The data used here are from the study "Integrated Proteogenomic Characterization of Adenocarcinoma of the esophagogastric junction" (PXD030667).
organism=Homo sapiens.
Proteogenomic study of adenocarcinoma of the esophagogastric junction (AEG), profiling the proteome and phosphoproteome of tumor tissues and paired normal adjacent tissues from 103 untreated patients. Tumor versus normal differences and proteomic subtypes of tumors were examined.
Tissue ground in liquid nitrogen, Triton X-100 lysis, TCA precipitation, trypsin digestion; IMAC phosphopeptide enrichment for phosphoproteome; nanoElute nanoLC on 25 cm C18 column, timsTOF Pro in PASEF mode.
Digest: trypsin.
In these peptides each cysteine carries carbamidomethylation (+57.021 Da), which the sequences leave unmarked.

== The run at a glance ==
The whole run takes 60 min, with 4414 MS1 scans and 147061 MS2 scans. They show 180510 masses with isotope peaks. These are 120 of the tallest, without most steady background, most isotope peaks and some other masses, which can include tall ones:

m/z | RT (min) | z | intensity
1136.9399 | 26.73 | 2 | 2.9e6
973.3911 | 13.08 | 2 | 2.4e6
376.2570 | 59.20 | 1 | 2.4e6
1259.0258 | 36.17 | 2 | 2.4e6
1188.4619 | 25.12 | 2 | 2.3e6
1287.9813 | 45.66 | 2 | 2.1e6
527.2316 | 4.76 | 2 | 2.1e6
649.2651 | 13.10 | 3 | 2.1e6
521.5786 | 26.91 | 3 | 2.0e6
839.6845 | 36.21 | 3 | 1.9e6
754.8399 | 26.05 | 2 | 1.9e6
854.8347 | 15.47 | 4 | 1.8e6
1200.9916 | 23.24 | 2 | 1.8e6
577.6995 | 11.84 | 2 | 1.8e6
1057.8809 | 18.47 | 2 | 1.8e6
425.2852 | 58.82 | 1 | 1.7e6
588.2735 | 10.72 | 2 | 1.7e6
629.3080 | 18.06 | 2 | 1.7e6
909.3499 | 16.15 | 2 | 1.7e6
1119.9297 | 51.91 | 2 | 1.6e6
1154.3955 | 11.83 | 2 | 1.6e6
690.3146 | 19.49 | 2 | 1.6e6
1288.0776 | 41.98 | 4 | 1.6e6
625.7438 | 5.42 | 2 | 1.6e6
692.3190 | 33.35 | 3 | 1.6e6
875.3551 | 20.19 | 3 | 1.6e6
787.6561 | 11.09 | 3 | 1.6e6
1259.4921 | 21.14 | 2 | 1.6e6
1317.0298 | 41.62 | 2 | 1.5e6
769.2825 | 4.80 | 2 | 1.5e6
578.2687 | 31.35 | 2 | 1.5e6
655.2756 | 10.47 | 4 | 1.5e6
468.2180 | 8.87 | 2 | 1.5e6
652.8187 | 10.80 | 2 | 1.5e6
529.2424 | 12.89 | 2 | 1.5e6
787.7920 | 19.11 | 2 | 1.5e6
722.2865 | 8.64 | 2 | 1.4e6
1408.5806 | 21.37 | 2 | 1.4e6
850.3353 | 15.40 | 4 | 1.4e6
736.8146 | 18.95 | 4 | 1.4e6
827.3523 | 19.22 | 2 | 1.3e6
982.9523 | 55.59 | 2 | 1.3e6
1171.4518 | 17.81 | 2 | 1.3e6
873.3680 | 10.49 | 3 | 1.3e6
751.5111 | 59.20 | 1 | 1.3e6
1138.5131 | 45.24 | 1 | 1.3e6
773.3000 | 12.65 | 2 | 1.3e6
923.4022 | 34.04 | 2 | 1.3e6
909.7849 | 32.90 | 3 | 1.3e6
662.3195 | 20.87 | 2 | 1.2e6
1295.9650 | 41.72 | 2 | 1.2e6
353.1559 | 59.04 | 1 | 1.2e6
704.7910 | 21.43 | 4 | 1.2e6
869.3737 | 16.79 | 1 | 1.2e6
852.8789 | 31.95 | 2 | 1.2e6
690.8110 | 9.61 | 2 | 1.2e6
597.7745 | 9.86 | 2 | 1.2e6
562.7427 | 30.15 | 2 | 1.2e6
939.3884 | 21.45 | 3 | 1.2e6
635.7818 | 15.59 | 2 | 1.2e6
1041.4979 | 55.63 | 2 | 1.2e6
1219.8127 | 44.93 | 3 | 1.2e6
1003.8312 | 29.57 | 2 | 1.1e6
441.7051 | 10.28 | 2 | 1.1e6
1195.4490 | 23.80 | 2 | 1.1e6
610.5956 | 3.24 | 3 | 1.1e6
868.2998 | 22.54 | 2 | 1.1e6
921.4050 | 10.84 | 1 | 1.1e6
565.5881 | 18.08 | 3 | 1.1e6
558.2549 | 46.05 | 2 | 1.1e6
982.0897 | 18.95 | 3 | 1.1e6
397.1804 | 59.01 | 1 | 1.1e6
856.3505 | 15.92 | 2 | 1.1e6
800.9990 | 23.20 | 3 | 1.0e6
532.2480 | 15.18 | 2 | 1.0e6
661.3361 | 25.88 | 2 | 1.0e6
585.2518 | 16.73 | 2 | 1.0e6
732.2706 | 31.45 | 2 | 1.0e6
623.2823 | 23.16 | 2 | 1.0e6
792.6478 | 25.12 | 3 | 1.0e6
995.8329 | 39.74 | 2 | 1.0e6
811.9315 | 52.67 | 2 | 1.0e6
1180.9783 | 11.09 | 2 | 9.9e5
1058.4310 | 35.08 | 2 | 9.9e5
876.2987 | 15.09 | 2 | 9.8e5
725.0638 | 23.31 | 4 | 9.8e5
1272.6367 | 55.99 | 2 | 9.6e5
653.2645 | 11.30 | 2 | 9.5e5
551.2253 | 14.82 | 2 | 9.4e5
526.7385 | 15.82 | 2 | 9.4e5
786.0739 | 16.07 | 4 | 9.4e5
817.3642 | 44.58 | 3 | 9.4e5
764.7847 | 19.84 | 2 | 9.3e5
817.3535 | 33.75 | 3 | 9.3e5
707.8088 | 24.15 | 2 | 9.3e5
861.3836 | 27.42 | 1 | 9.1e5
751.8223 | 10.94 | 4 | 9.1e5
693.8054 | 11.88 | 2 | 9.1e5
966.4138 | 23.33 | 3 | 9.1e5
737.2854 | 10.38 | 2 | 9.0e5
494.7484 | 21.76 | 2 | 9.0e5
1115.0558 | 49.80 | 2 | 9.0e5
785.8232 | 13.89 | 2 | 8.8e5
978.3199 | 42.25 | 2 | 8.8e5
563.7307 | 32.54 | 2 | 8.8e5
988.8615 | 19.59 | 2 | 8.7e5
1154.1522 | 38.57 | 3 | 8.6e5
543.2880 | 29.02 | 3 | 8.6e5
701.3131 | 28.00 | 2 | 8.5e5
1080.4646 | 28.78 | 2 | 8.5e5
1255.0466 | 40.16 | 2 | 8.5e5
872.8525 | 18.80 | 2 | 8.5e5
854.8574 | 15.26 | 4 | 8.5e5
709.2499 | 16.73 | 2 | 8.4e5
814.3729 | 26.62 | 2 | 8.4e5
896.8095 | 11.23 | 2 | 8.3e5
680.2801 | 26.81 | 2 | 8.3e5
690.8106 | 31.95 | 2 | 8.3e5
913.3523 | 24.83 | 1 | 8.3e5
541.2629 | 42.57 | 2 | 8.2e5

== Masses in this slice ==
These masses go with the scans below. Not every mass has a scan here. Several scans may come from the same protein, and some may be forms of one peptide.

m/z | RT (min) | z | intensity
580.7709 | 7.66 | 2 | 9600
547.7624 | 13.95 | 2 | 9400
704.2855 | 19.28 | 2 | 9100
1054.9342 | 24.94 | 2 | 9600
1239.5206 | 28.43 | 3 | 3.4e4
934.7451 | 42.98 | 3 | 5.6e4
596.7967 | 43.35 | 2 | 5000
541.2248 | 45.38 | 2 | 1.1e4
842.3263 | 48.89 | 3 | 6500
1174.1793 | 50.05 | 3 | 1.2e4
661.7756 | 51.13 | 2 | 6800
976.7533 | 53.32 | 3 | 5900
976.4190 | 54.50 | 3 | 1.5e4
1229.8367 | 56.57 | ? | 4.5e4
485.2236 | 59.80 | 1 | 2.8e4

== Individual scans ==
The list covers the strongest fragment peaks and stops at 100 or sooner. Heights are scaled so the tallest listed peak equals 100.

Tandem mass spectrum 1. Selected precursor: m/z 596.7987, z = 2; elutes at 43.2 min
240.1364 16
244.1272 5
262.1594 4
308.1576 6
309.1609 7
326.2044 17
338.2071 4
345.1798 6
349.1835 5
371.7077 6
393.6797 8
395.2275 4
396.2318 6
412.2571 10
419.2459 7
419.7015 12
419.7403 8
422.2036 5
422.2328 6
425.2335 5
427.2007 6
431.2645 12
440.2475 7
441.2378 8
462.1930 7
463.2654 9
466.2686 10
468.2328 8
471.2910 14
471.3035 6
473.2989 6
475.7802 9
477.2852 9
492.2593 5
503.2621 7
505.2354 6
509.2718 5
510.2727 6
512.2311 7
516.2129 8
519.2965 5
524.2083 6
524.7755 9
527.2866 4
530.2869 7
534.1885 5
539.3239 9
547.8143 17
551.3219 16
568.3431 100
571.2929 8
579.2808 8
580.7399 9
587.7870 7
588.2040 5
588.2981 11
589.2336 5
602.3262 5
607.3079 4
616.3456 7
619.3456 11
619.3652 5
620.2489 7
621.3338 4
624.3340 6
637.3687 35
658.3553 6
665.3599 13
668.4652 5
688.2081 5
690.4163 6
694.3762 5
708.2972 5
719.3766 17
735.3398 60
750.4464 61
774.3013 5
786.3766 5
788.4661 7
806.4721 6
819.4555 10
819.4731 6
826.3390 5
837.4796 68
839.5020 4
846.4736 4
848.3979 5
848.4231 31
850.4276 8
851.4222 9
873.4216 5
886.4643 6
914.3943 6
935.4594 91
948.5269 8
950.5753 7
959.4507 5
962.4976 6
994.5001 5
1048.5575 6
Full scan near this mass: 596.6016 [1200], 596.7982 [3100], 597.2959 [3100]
Interpreted peaks:
471.29  y(4)+
568.34  y(5)+
735.34  y(6)+
848.42  y(7)+
935.46  y(8)+
468.23  y(8)++
1048.56  y(9)+
524.78  y(9)++
345.18  b(4)+
244.13  y(2)-NH3+
551.32  y(5)-NH3+
637.37  y(6)-H3PO4+
750.45  y(7)-H3PO4+
837.48  y(8)-H3PO4+
419.25  y(8)-H3PO4++
950.58  y(9)-H3PO4+
475.78  y(9)-H3PO4++
519.30  y(10)-H3PO4++
240.14  b(3)-H2O+
440.25  b(5)-H2O+
527.29  b(6)-H3PO4+
624.33  b(7)-H3PO4+
948.53  b(10)-H3PO4+
547.81  precursor-H3PO4++
587.79  precursor-H2O++
588.30  precursor-NH3++
Rank 1: GSLSLS(+79.97)PPLNK
Reliability: high
Could also be: none found
Source protein: Intraflagellar transport protein 22 homolog (IFT22, Q9H7X7)

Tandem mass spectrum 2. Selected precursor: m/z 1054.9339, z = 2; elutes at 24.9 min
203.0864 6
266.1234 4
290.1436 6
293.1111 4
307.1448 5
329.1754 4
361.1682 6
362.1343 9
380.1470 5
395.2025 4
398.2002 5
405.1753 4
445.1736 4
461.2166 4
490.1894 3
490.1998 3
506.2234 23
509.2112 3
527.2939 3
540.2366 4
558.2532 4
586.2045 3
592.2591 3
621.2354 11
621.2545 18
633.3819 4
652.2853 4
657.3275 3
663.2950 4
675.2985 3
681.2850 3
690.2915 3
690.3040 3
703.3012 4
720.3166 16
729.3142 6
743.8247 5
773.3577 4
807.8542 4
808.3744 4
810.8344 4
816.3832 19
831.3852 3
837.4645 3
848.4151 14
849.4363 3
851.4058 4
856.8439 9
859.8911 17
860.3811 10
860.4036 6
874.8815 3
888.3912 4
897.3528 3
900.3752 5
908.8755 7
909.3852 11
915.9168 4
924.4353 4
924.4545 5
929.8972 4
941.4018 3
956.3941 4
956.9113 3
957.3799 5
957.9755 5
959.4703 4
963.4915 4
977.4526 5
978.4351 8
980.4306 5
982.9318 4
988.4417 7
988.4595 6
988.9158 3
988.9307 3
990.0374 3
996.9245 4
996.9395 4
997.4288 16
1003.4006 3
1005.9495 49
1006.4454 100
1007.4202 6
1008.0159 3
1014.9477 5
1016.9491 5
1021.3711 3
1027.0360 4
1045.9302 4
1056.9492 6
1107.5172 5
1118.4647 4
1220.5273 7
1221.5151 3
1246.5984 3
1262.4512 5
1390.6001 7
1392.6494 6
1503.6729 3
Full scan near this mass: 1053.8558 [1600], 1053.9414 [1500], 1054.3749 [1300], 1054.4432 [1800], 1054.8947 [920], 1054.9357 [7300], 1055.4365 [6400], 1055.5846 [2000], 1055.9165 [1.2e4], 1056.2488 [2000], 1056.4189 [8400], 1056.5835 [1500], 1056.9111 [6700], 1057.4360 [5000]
Interpreted peaks:
290.14  y(2)+
405.18  y(3)+
506.22  y(4)+
621.25  y(5)+
720.32  y(6)+
848.42  y(7)+
977.45  y(8)+
1220.53  y(10)+
908.88  y(15)++
293.11  b(2)+
380.15  b(3)+
703.30  y(6)-NH3+
831.39  y(7)-NH3+
652.29  y(11)-H2O++
1390.60  y(12)-H3PO4+
1503.67  y(13)-H3PO4+
816.38  y(14)-H3PO4++
856.84  y(14)-NH3++
859.89  y(15)-H3PO4++
900.38  y(15)-NH3++
362.13  b(3)-H2O+
490.19  b(4)-H2O+
690.30  b(6)-H3PO4+
1005.95  precursor-H3PO4++
1045.93  precursor-H2O++
909.39  y(15)++ M+1
1006.45  precursor-H3PO4++ M+1
Rank 1: YESQLS(+79.97)TNEEKVDTDDR
Reliability: low
Could also be: YESQLST(+79.97)NEEKVDTDDR - low
The fragments leave the site open.
Source protein: Zinc transporter ZIP6 (SLC39A6, Q13433)

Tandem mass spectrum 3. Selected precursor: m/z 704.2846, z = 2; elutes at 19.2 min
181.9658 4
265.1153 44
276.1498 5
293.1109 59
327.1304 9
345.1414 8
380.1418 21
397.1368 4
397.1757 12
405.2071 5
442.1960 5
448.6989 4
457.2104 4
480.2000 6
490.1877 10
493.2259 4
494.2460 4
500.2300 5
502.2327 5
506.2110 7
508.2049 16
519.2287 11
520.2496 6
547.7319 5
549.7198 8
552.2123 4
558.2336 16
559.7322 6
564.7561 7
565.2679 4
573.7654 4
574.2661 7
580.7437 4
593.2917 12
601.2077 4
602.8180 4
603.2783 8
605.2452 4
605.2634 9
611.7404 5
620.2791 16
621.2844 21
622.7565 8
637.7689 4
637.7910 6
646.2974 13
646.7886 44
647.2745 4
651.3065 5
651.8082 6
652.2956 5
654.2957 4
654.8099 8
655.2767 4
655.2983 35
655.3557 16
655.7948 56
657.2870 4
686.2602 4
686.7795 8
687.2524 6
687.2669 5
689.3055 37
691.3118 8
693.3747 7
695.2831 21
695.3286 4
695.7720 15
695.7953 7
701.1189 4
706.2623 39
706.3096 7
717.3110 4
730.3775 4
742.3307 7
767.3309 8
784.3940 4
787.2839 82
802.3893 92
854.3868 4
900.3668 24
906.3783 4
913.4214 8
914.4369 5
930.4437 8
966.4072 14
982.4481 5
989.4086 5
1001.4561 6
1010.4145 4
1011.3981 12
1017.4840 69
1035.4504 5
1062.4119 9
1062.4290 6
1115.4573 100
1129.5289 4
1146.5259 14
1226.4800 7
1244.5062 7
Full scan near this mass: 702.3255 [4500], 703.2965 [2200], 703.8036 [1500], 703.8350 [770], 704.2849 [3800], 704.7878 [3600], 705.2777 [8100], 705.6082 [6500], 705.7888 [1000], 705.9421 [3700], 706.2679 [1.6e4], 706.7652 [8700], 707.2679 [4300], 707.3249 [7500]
Interpreted peaks:
620.28  y(5)+
787.28  y(6)+
900.37  y(7)+
1115.46  y(9)+
558.23  y(9)++
1244.51  y(10)+
622.76  y(10)++
293.11  b(2)+
380.14  b(3)+
508.20  b(4)+
621.28  b(5)+
689.31  y(6)-H3PO4+
802.39  y(7)-H3PO4+
930.44  y(8)-H3PO4+
1010.41  y(8)-H2O+
1011.40  y(8)-NH3+
506.21  y(8)-NH3++
1017.48  y(9)-H3PO4+
549.72  y(9)-NH3++
1146.53  y(10)-H3PO4+
1226.48  y(10)-H2O+
573.77  y(10)-H3PO4++
490.19  b(4)-H2O+
603.28  b(5)-H2O+
265.12  a(2)+
593.29  a(5)+
655.30  precursor-H3PO4++
695.28  precursor-H2O++
695.77  precursor-NH3++
327.13  int(ESQ-H2O)
345.14  int(ESQ)
655.79  precursor-H3PO4++ M+1
Rank 1: YESQLS(+79.97)TNEEK
Reliability: medium
Could also be: YESQLST(+79.97)NEEK - very low
The fragments leave the site open.
Source protein: Zinc transporter ZIP6 (SLC39A6, Q13433)

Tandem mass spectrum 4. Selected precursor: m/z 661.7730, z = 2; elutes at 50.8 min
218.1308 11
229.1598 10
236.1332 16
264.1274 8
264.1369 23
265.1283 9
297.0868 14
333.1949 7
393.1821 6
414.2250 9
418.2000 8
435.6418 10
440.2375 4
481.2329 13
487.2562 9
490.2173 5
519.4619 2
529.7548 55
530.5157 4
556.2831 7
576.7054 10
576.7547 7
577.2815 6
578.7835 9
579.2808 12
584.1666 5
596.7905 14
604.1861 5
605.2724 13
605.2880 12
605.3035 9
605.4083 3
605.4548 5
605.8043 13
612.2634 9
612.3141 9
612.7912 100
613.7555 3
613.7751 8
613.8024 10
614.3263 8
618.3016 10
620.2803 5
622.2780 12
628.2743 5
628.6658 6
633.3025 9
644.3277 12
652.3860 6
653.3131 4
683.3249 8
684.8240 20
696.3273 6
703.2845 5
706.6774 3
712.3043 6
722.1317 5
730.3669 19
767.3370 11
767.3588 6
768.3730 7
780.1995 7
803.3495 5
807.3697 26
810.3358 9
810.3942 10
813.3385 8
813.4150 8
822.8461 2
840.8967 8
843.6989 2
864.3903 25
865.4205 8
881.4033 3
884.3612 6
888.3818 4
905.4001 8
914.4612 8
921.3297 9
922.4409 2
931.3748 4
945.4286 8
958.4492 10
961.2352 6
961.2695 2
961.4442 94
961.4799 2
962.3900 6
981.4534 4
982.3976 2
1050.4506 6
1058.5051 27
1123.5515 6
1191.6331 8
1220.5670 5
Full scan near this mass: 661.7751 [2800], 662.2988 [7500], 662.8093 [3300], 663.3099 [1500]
Interpreted peaks:
620.28  y(5)+
767.34  y(6)+
864.39  y(7)+
961.44  y(8)+
481.23  y(8)++
1058.51  y(9)+
529.75  y(9)++
703.28  b(6)+
264.14  b(3)-H3PO4+
605.30  b(6)-H3PO4+
807.37  b(8)-H3PO4+
1050.45  b(10)-H3PO4+
612.79  precursor-H3PO4++
Rank 1: S(+79.97)PPPPFSDWGR
Reliability: high
Could also be: none found
Source protein: F-box only protein 4 (FBXO4, Q9UKT5)

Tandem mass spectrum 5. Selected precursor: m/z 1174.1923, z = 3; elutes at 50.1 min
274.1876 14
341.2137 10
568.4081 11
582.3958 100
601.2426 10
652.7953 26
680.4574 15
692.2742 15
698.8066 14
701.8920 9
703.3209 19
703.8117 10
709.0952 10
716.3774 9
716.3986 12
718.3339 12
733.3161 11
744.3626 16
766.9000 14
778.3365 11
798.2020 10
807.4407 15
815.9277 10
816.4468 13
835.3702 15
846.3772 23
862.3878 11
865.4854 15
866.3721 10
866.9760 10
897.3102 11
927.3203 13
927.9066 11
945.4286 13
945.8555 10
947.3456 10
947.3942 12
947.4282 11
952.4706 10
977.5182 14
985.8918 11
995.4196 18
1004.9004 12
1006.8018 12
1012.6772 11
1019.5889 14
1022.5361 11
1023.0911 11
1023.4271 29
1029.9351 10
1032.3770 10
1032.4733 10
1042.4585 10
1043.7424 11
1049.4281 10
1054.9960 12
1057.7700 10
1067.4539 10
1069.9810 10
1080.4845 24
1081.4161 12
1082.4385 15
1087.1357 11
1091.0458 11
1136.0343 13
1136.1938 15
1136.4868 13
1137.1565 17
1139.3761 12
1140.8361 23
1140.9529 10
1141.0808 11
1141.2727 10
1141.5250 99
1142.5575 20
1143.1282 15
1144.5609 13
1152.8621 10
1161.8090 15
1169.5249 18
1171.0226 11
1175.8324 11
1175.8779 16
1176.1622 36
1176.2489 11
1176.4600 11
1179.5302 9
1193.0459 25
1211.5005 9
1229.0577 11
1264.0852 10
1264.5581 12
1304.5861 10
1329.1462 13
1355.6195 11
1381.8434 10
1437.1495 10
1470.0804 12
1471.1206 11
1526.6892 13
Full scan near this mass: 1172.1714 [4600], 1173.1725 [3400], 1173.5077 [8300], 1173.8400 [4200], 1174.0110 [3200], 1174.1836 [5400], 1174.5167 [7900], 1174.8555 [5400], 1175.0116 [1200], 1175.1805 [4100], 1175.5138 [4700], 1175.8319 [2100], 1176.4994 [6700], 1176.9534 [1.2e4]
Interpreted peaks:
274.19  y(2)+
718.33  y(6)+
1136.49  y(10)+
945.86  y(16)++
1081.42  y(19)++
1470.08  y(28)++
582.40  b(6)+
1019.59  b(11)+
865.49  b(19)++
1193.05  b(24)++
1264.09  b(26)++
1049.43  y(19)-CH4SO++
807.44  b(18)-NH3++
1141.53  precursor-H3PO4+++
1152.86  precursor-CH4SO+++
Rank 1: KLGGLLPPGGEGGPEATVVS(+79.97)DEDEAAEM(+15.99)EDEAVR
Reliability: medium
Could also be: KLGGLLPPGGEGGPEAT(+79.97)VVSDEDEAAEM(+15.99)EDEAVR - very low
The fragments leave the site open.
Source protein: 1-phosphatidylinositol 4,5-bisphosphate phosphodiesterase delta-1 (PLCD1, P51178)

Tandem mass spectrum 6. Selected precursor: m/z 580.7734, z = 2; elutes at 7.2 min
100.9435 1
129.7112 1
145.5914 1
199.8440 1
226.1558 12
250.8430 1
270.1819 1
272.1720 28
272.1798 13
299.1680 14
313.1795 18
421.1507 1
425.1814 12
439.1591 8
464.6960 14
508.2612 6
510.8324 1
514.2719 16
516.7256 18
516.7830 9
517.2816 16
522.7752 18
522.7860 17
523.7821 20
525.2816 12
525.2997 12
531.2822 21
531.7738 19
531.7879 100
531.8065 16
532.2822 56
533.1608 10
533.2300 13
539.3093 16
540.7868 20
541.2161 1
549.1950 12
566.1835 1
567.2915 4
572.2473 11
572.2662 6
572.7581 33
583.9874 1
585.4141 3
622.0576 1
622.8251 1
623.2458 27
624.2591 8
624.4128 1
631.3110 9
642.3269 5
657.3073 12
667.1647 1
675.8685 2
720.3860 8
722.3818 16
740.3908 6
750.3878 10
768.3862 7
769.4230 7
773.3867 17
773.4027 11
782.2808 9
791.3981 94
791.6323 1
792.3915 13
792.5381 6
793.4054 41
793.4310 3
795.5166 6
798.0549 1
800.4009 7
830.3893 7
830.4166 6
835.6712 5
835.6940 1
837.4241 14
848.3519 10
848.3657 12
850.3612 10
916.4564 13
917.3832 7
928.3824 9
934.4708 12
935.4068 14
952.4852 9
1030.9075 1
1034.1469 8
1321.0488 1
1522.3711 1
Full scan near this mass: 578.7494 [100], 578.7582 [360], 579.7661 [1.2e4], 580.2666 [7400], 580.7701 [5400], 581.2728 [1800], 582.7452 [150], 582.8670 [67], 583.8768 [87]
Interpreted peaks:
272.17  y(2)+
623.25  y(5)+
848.37  y(7)+
935.41  y(8)+
516.73  y(9)++
226.16  b(2)+
722.38  b(7)+
525.28  y(5)-H3PO4+
750.39  y(7)-H3PO4+
837.42  y(8)-H3PO4+
917.38  y(8)-H2O+
934.47  y(9)-H3PO4+
791.40  b(8)-H3PO4+
531.79  precursor-H3PO4++
572.27  precursor-NH3++
Rank 1: KPSPQPSS(+79.97)PR
Reliability: high
Could also be: none found
Source protein: Cyclin-K (CCNK, O75909)

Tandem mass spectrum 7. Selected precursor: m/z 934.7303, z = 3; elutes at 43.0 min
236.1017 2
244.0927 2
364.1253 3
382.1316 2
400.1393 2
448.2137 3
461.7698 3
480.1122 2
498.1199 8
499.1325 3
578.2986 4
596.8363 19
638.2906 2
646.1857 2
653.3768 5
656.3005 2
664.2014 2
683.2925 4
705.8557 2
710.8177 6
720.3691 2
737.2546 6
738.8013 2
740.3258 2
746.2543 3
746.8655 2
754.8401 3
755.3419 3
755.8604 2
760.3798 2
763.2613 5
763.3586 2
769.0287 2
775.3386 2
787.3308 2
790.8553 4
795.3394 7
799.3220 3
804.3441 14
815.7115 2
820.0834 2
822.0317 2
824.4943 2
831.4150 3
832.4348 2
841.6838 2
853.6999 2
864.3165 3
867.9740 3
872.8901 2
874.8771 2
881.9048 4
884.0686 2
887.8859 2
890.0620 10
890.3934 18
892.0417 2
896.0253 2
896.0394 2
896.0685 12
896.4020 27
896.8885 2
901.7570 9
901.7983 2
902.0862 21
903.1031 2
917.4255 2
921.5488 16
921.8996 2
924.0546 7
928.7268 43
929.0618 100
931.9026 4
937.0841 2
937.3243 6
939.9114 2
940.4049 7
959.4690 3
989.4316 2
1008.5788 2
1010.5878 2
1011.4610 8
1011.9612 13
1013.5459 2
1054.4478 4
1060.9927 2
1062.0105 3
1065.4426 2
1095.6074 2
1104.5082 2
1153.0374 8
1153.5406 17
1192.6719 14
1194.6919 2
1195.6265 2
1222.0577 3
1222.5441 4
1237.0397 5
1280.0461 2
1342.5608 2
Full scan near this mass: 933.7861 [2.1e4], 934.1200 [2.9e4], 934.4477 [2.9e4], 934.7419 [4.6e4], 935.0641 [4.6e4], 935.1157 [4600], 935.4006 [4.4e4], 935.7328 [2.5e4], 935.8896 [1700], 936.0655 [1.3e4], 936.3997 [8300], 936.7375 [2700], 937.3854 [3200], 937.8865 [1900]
Interpreted peaks:
448.21  y(3)+
1054.45  y(7)+
710.82  y(10)++
881.90  y(13)++
917.43  y(14)++
1011.46  y(16)++
1060.99  y(17)++
1104.51  y(18)++
1153.04  y(19)++
1280.05  y(21)++
853.70  y(21)+++
244.09  b(2)+
498.12  b(4)+
874.88  b(16)++
872.89  y(13)-H2O++
400.14  b(4)-H3PO4+
480.11  b(4)-H2O+
664.20  b(6)-H2O+
683.29  b(7)-H3PO4+
763.26  b(7)-H2O+
864.32  b(8)-H2O+
1222.06  b(21)-H3PO4++
902.09  precursor-H3PO4+++
928.73  precursor-H2O+++
929.06  precursor-NH3+++
1011.96  y(16)++ M+1
1153.54  y(19)++ M+1
Rank 1: ENSS(+79.97)PSVTSANLDHTKPCWYWDK
Reliability: medium
Could also be: ENS(+79.97)SPSVTSANLDHTKPCWYWDK - very low
The fragments leave the site open.
Source protein: Cyclin-K (CCNK, O75909)

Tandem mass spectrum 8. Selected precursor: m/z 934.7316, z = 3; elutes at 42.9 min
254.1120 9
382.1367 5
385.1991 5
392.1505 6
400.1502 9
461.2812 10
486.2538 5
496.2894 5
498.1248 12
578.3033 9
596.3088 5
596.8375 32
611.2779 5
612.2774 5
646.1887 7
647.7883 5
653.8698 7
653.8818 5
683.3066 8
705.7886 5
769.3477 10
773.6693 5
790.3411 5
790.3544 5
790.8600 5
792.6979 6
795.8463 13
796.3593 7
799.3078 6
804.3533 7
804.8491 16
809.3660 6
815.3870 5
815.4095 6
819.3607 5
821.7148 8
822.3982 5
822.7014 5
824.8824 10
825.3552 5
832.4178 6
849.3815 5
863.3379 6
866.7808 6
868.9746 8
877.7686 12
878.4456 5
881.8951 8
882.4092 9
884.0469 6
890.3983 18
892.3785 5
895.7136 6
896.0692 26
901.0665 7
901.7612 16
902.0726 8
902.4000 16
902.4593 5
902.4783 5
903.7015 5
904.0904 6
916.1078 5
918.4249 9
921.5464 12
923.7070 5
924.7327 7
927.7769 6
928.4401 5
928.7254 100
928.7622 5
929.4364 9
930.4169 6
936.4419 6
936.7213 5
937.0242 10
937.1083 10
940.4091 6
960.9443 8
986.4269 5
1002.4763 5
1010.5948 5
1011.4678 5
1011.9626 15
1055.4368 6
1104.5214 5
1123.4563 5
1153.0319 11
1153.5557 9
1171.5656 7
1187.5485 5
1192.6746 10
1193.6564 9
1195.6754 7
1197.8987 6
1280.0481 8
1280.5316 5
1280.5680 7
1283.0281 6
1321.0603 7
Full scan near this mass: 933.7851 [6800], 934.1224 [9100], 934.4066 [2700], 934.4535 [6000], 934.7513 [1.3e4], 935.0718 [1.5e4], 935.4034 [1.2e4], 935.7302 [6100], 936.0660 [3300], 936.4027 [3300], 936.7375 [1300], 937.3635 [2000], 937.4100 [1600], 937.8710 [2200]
Interpreted peaks:
611.28  y(4)+
824.88  y(12)++
881.90  y(13)++
960.94  y(15)++
1011.47  y(16)++
1104.52  y(18)++
1153.03  y(19)++
1280.05  y(21)++
498.12  b(4)+
1002.48  y(16)-H2O++
1187.55  y(20)-H3PO4++
400.15  b(4)-H3PO4+
683.31  b(7)-H3PO4+
902.07  precursor-H3PO4+++
928.73  precursor-H2O+++
902.40  precursor-H3PO4+++ M+1
Rank 1: ENSS(+79.97)PSVTSANLDHTKPCWYWDK
Reliability: fairly high
Could also be: none found
Source protein: Cyclin-K (CCNK, O75909)

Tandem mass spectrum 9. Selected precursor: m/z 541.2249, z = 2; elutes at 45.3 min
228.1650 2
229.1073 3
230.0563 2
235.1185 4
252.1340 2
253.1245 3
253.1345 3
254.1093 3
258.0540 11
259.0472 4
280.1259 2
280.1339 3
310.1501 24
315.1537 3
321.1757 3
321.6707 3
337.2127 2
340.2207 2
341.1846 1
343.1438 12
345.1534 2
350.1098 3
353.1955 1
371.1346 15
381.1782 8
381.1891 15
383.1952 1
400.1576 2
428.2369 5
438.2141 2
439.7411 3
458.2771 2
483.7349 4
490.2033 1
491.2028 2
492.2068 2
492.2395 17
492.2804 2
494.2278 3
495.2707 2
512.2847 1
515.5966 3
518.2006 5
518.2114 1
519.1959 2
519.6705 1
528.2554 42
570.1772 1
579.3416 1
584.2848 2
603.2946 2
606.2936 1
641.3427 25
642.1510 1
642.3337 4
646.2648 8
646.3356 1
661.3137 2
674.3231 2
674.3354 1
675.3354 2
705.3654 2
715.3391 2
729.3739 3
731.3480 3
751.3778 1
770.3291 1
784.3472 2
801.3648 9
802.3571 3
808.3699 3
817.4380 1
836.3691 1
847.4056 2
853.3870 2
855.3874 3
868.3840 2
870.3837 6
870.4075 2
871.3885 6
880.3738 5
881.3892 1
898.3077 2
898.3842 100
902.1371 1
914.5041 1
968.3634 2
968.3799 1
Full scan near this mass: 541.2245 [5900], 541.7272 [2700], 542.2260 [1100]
Interpreted peaks:
253.13  y(2)+
310.15  y(3)+
381.19  y(4)+
528.26  y(5)+
641.34  y(6)+
321.18  y(6)++
801.36  y(7)+
968.36  y(8)+
235.12  y(2)-H2O+
870.38  y(8)-H3PO4+
343.14  b(3)-H3PO4+
603.29  b(5)-H3PO4+
674.34  b(6)-H3PO4+
731.35  b(7)-H3PO4+
492.24  precursor-H3PO4++
871.39  y(8)-H3PO4+ M+1
Rank 1: LS(+79.97)CLFAGPH
Reliability: high
Could also be: none found
Source protein: Sorting nexin-8 (SNX8, Q9Y5X2)

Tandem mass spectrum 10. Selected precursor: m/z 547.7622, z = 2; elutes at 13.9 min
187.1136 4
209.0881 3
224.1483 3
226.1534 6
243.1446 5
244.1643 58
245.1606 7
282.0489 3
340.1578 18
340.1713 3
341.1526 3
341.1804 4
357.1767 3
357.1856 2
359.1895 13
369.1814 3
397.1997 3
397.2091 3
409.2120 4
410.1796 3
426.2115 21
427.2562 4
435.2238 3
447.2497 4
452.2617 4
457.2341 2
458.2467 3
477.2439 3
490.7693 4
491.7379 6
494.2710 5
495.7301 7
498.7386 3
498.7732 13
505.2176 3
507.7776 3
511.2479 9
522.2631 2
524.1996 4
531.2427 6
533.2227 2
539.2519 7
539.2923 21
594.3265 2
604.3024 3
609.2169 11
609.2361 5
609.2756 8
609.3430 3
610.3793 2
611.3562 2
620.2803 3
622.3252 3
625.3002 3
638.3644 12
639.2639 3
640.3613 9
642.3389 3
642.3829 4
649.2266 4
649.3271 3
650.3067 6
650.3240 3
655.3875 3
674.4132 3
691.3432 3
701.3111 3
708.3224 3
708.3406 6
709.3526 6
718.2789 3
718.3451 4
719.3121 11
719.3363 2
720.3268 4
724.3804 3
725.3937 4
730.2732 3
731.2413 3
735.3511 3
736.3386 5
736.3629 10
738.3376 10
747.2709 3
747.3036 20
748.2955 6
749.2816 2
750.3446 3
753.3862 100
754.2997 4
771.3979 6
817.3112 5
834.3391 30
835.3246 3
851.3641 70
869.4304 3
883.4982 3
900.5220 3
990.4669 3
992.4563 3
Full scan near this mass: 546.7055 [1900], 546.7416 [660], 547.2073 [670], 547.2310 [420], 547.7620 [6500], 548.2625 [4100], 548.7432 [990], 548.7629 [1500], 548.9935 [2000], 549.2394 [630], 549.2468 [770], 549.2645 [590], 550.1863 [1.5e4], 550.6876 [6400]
Interpreted peaks:
244.16  y(2)+
359.19  y(3)+
738.34  y(6)+
243.14  b(2)+
357.19  b(3)+
736.34  b(6)+
851.36  b(7)+
226.15  y(2)-H2O+
341.18  y(3)-H2O+
640.36  y(6)-H3PO4+
720.33  y(6)-H2O+
340.16  b(3)-NH3+
426.21  b(4)-H3PO4+
539.29  b(5)-H3PO4+
638.36  b(6)-H3PO4+
719.31  b(6)-NH3+
753.39  b(7)-H3PO4+
834.34  b(7)-NH3+
708.34  a(6)+
498.77  precursor-H3PO4++
539.25  precursor-NH3++
282.05  int(NS(+79.97))
Rank 1: NKNS(+79.97)IVDPK
Reliability: high
Could also be: none found
Source protein: 1-phosphatidylinositol 4,5-bisphosphate phosphodiesterase delta-1 (PLCD1, P51178)

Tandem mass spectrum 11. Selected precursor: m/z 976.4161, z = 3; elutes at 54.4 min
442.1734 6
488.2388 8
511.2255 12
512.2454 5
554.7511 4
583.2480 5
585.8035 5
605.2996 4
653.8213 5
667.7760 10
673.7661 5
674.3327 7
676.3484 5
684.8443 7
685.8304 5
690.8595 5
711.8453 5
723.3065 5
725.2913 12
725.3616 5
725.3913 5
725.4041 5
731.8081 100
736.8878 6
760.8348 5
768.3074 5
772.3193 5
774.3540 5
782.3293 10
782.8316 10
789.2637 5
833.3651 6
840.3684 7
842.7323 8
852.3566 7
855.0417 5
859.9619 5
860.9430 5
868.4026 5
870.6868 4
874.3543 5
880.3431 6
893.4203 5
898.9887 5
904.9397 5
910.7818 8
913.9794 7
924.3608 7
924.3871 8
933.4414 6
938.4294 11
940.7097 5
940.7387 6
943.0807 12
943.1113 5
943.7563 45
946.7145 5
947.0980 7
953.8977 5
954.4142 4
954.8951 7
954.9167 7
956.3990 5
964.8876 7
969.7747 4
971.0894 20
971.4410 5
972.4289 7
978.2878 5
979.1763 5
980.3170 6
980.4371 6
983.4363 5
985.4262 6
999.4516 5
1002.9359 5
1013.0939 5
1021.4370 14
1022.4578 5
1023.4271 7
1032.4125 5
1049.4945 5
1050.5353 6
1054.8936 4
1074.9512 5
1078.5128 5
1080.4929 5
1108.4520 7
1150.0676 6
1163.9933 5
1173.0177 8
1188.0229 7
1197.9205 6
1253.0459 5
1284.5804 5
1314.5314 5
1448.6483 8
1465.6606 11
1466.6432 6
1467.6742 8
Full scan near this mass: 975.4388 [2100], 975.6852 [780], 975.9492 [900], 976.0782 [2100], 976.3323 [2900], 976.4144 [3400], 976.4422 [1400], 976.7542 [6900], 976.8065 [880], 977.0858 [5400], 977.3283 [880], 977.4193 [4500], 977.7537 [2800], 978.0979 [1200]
Interpreted peaks:
924.39  y(8)+
1021.44  y(9)+
511.23  y(9)++
1108.45  y(10)+
554.75  y(10)++
731.81  y(13)++
782.33  y(14)++
772.32  b(6)+
1465.66  b(13)+
953.90  b(17)++
1173.02  b(21)++
674.33  b(6)-H3PO4+
904.94  b(17)-H3PO4++
1163.99  b(21)-H2O++
943.76  precursor-H3PO4+++
442.17  int(PPCS)
782.83  y(14)++ M+1
Rank 1: LS(+79.97)CLFAGPHSTLTPPCSPPEDGLCPH
Reliability: low
Could also be: LSCLFAGPHS(+79.97)TLTPPCSPPEDGLCPH - very low; LSCLFAGPHST(+79.97)LTPPCSPPEDGLCPH - very low; LSCLFAGPHSTLT(+79.97)PPCSPPEDGLCPH - very low
The fragments leave the site open.
Source protein: Sorting nexin-8 (SNX8, Q9Y5X2)

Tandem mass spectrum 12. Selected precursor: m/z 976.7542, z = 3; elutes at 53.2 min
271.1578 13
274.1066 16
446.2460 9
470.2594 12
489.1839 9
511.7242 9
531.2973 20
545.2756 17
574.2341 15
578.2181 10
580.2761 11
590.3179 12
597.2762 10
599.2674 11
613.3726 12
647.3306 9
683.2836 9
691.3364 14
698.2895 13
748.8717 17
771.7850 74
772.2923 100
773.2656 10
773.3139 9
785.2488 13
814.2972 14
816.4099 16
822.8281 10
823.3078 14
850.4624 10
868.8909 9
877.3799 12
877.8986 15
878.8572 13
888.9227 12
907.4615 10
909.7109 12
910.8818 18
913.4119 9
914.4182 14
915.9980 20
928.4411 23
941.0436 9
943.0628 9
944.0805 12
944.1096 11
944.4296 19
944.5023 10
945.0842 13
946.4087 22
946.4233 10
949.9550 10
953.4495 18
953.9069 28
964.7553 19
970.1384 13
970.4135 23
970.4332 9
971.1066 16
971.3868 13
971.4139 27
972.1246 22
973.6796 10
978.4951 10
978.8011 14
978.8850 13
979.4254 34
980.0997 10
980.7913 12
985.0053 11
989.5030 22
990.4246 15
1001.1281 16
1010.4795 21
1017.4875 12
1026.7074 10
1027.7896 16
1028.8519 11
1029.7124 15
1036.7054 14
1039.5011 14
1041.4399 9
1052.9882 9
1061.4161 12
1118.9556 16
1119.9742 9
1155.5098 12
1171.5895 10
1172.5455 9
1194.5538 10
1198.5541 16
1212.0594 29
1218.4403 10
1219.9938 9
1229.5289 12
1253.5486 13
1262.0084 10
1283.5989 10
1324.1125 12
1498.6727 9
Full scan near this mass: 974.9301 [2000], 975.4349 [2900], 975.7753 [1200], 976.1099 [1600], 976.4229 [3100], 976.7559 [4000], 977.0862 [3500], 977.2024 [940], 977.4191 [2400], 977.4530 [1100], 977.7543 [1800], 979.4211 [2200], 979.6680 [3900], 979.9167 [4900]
Interpreted peaks:
698.29  y(6)+
771.79  y(13)++
878.86  y(15)++
1041.44  y(18)++
909.71  y(24)+++
953.91  b(17)++
773.31  y(14)-H3PO4++
953.45  b(18)-H3PO4++
970.41  precursor-H2O+++
772.29  y(13)++ M+1
Rank 1: LSCLFAGPHSTLTPPCS(+79.97)PPEDGLCPH with an M+1 precursor
Reliability: low
Could also be: LSCLFAGPHSTLT(+79.97)PPCSPPEDGLCPH with an M+1 precursor - very low
The fragments leave the site open.
Source protein: Sorting nexin-8 (SNX8, Q9Y5X2), if the peptide is right

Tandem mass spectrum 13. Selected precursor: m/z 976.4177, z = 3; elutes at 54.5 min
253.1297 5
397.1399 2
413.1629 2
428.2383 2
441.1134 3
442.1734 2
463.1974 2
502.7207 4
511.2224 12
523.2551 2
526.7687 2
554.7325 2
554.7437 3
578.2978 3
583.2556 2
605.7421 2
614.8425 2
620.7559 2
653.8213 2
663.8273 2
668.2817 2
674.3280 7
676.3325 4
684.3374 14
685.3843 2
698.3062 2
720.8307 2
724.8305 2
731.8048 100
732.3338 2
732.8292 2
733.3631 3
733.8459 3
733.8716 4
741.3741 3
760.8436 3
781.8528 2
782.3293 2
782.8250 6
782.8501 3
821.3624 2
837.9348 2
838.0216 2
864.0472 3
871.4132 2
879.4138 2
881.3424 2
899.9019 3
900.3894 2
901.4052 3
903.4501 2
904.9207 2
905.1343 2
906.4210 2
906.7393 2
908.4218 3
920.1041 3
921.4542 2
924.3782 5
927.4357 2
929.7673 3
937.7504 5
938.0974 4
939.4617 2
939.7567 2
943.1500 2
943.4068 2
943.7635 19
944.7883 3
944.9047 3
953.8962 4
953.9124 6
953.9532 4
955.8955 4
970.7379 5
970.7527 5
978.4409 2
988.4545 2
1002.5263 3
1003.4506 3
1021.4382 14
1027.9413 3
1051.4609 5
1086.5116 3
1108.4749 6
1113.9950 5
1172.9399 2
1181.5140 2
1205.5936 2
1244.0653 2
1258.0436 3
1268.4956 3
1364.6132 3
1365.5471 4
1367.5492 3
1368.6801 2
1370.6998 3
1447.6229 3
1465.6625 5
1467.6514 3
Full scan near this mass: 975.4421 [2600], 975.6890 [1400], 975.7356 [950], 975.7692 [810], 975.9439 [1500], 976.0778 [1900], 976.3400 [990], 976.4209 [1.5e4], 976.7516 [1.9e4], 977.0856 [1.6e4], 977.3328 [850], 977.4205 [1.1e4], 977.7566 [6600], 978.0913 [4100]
Interpreted peaks:
253.13  y(2)+
413.16  y(3)+
583.26  y(5)+
698.31  y(6)+
924.38  y(8)+
1021.44  y(9)+
511.22  y(9)++
1108.47  y(10)+
554.74  y(10)++
1268.50  y(11)+
1365.55  y(12)+
731.80  y(13)++
782.33  y(14)++
1114.00  y(21)++
1244.07  y(23)++
441.11  b(3)+
1364.61  b(12)+
1465.66  b(13)+
781.85  b(14)++
953.91  b(17)++
1258.04  b(23)++
674.33  b(6)-H3PO4+
1447.62  b(13)-H2O+
684.34  b(13)-H3PO4++
821.36  b(15)-H2O++
901.41  b(16)-H2O++
904.92  b(17)-H3PO4++
944.90  b(17)-H2O++
943.76  precursor-H3PO4+++
970.75  precursor-NH3+++
442.17  int(PPCS)
Rank 1: LS(+79.97)CLFAGPHSTLTPPCSPPEDGLCPH
Reliability: high
Could also be: none found
Source protein: Sorting nexin-8 (SNX8, Q9Y5X2)

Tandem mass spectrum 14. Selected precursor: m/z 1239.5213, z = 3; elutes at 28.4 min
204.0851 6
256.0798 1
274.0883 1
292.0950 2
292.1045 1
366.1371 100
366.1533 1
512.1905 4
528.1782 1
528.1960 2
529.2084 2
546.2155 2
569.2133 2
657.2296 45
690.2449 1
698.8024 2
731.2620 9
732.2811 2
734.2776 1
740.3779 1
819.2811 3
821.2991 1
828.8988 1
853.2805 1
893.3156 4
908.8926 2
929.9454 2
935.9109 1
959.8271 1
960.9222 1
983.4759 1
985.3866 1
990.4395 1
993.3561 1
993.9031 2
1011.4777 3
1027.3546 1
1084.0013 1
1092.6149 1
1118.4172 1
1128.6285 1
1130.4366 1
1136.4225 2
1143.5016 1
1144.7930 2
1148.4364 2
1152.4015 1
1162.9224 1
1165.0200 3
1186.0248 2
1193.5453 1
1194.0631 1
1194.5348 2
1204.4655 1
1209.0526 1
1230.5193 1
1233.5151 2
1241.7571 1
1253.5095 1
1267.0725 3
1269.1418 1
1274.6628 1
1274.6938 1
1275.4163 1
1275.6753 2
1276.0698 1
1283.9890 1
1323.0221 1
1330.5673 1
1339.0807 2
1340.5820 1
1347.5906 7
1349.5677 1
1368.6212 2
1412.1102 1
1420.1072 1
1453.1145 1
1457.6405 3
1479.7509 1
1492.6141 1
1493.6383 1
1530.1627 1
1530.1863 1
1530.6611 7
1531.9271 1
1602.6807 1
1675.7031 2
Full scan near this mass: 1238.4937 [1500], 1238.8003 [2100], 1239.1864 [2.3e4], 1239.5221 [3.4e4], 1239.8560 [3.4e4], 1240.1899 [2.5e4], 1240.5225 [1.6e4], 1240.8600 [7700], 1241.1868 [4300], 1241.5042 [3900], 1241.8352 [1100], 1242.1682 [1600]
Interpreted peaks: -
Rank 1: unassigned

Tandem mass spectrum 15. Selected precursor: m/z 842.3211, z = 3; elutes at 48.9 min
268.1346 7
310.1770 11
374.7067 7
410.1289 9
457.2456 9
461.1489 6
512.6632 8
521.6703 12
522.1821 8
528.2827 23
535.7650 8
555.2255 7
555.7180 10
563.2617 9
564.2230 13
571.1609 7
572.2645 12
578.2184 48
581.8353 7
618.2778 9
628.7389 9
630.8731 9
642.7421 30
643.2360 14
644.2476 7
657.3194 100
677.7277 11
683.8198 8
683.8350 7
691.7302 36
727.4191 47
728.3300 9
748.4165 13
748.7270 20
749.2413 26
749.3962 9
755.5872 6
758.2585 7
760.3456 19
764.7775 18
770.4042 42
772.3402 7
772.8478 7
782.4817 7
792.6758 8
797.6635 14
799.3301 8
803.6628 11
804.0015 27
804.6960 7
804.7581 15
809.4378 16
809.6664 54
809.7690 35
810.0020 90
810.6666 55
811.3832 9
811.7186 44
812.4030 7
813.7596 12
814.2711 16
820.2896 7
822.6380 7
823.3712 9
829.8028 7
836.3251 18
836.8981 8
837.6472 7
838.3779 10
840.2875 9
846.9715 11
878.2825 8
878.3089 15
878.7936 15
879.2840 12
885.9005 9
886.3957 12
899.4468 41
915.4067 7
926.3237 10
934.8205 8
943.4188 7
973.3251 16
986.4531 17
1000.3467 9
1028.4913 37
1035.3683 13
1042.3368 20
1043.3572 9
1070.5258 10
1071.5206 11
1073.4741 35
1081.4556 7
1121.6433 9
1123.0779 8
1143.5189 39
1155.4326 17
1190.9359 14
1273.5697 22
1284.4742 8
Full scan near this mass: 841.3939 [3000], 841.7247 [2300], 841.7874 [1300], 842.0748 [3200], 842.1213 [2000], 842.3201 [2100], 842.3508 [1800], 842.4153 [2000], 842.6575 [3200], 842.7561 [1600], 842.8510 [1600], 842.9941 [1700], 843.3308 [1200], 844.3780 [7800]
Interpreted peaks:
310.18  y(2)+
457.25  y(3)+
528.28  y(4)+
657.32  y(5)+
770.40  y(6)+
899.45  y(7)+
1028.49  y(8)+
1143.52  y(9)+
572.26  y(9)++
973.33  b(8)+
691.73  b(11)++
749.24  b(12)++
813.76  b(13)++
878.28  b(14)++
934.82  b(15)++
563.26  y(9)-H2O++
943.42  y(16)-H3PO4++
840.29  b(7)-H2O+
1042.34  b(9)-H3PO4+
521.67  b(9)-H3PO4++
1155.43  b(10)-H3PO4+
578.22  b(10)-H3PO4++
1284.47  b(11)-H3PO4+
642.74  b(11)-H3PO4++
764.78  b(13)-H3PO4++
804.76  b(13)-H2O++
926.32  b(15)-NH3++
809.67  precursor-H3PO4+++
836.33  precursor-H2O+++
410.13  int(S(+79.97)LE)
810.00  precursor-H3PO4+++ M+1
Rank 1: ECDHSQTDS(+79.97)LEDEEIEAFYK
Reliability: fairly high
Could also be: ECDHS(+79.97)QTDSLEDEEIEAFYK - very low
The fragments leave the site open.
Source protein: 1-phosphatidylinositol 4,5-bisphosphate phosphodiesterase delta-1 (PLCD1, P51178)

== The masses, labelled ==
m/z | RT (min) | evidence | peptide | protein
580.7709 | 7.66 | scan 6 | KPSPQPSS(+79.97)PR | CCNK
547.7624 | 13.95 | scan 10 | NKNS(+79.97)IVDPK | PLCD1
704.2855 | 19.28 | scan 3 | YESQLS(+79.97)TNEEK (site uncertain) | SLC39A6
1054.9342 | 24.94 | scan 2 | YESQLS(+79.97)TNEEKVDTDDR (site uncertain) | SLC39A6
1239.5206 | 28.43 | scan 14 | not assigned | -
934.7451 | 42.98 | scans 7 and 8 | ENSS(+79.97)PSVTSANLDHTKPCWYWDK | CCNK
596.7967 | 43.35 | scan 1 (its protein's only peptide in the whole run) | GSLSLS(+79.97)PPLNK | IFT22 (rests on one peptide)
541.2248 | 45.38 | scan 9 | LS(+79.97)CLFAGPH | SNX8
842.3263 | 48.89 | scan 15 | ECDHSQTDS(+79.97)LEDEEIEAFYK (site uncertain) | PLCD1
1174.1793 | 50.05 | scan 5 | KLGGLLPPGGEGGPEATVVS(+79.97)DEDEAAEM(+15.99)EDEAVR (site uncertain) | PLCD1
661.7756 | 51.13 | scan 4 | S(+79.97)PPPPFSDWGR | FBXO4
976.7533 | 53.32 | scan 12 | LSCLFAGPHSTLTPPCS(+79.97)PPEDGLCPH with an M+1 precursor (only a guess) | SNX8, if the peptide is right
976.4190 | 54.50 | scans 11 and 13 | LS(+79.97)CLFAGPHSTLTPPCSPPEDGLCPH | SNX8
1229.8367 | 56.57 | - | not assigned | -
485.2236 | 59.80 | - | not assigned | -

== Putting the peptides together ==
- Scans 2 and 3: 2 peptides of Zinc transporter ZIP6 (SLC39A6, Q13433). These scans cover residues 473-489 of its 755 residues.
- Scans 5, 10 and 15: 3 peptides of 1-phosphatidylinositol 4,5-bisphosphate phosphodiesterase delta-1 (PLCD1, P51178). These scans cover residues 187-206, 441-474 and 647-655 of its 756 residues.
- Scans 6, 7 and 8: 2 peptides of Cyclin-K (CCNK, O75909). These scans cover residues 6-28 and 322-331 of its 580 residues.
- Scans 9, 11 and 13: 2 peptides of Sorting nexin-8 (SNX8, Q9Y5X2). These scans cover residues 440-465 of its 465 residues. Scan 12 may belong here too.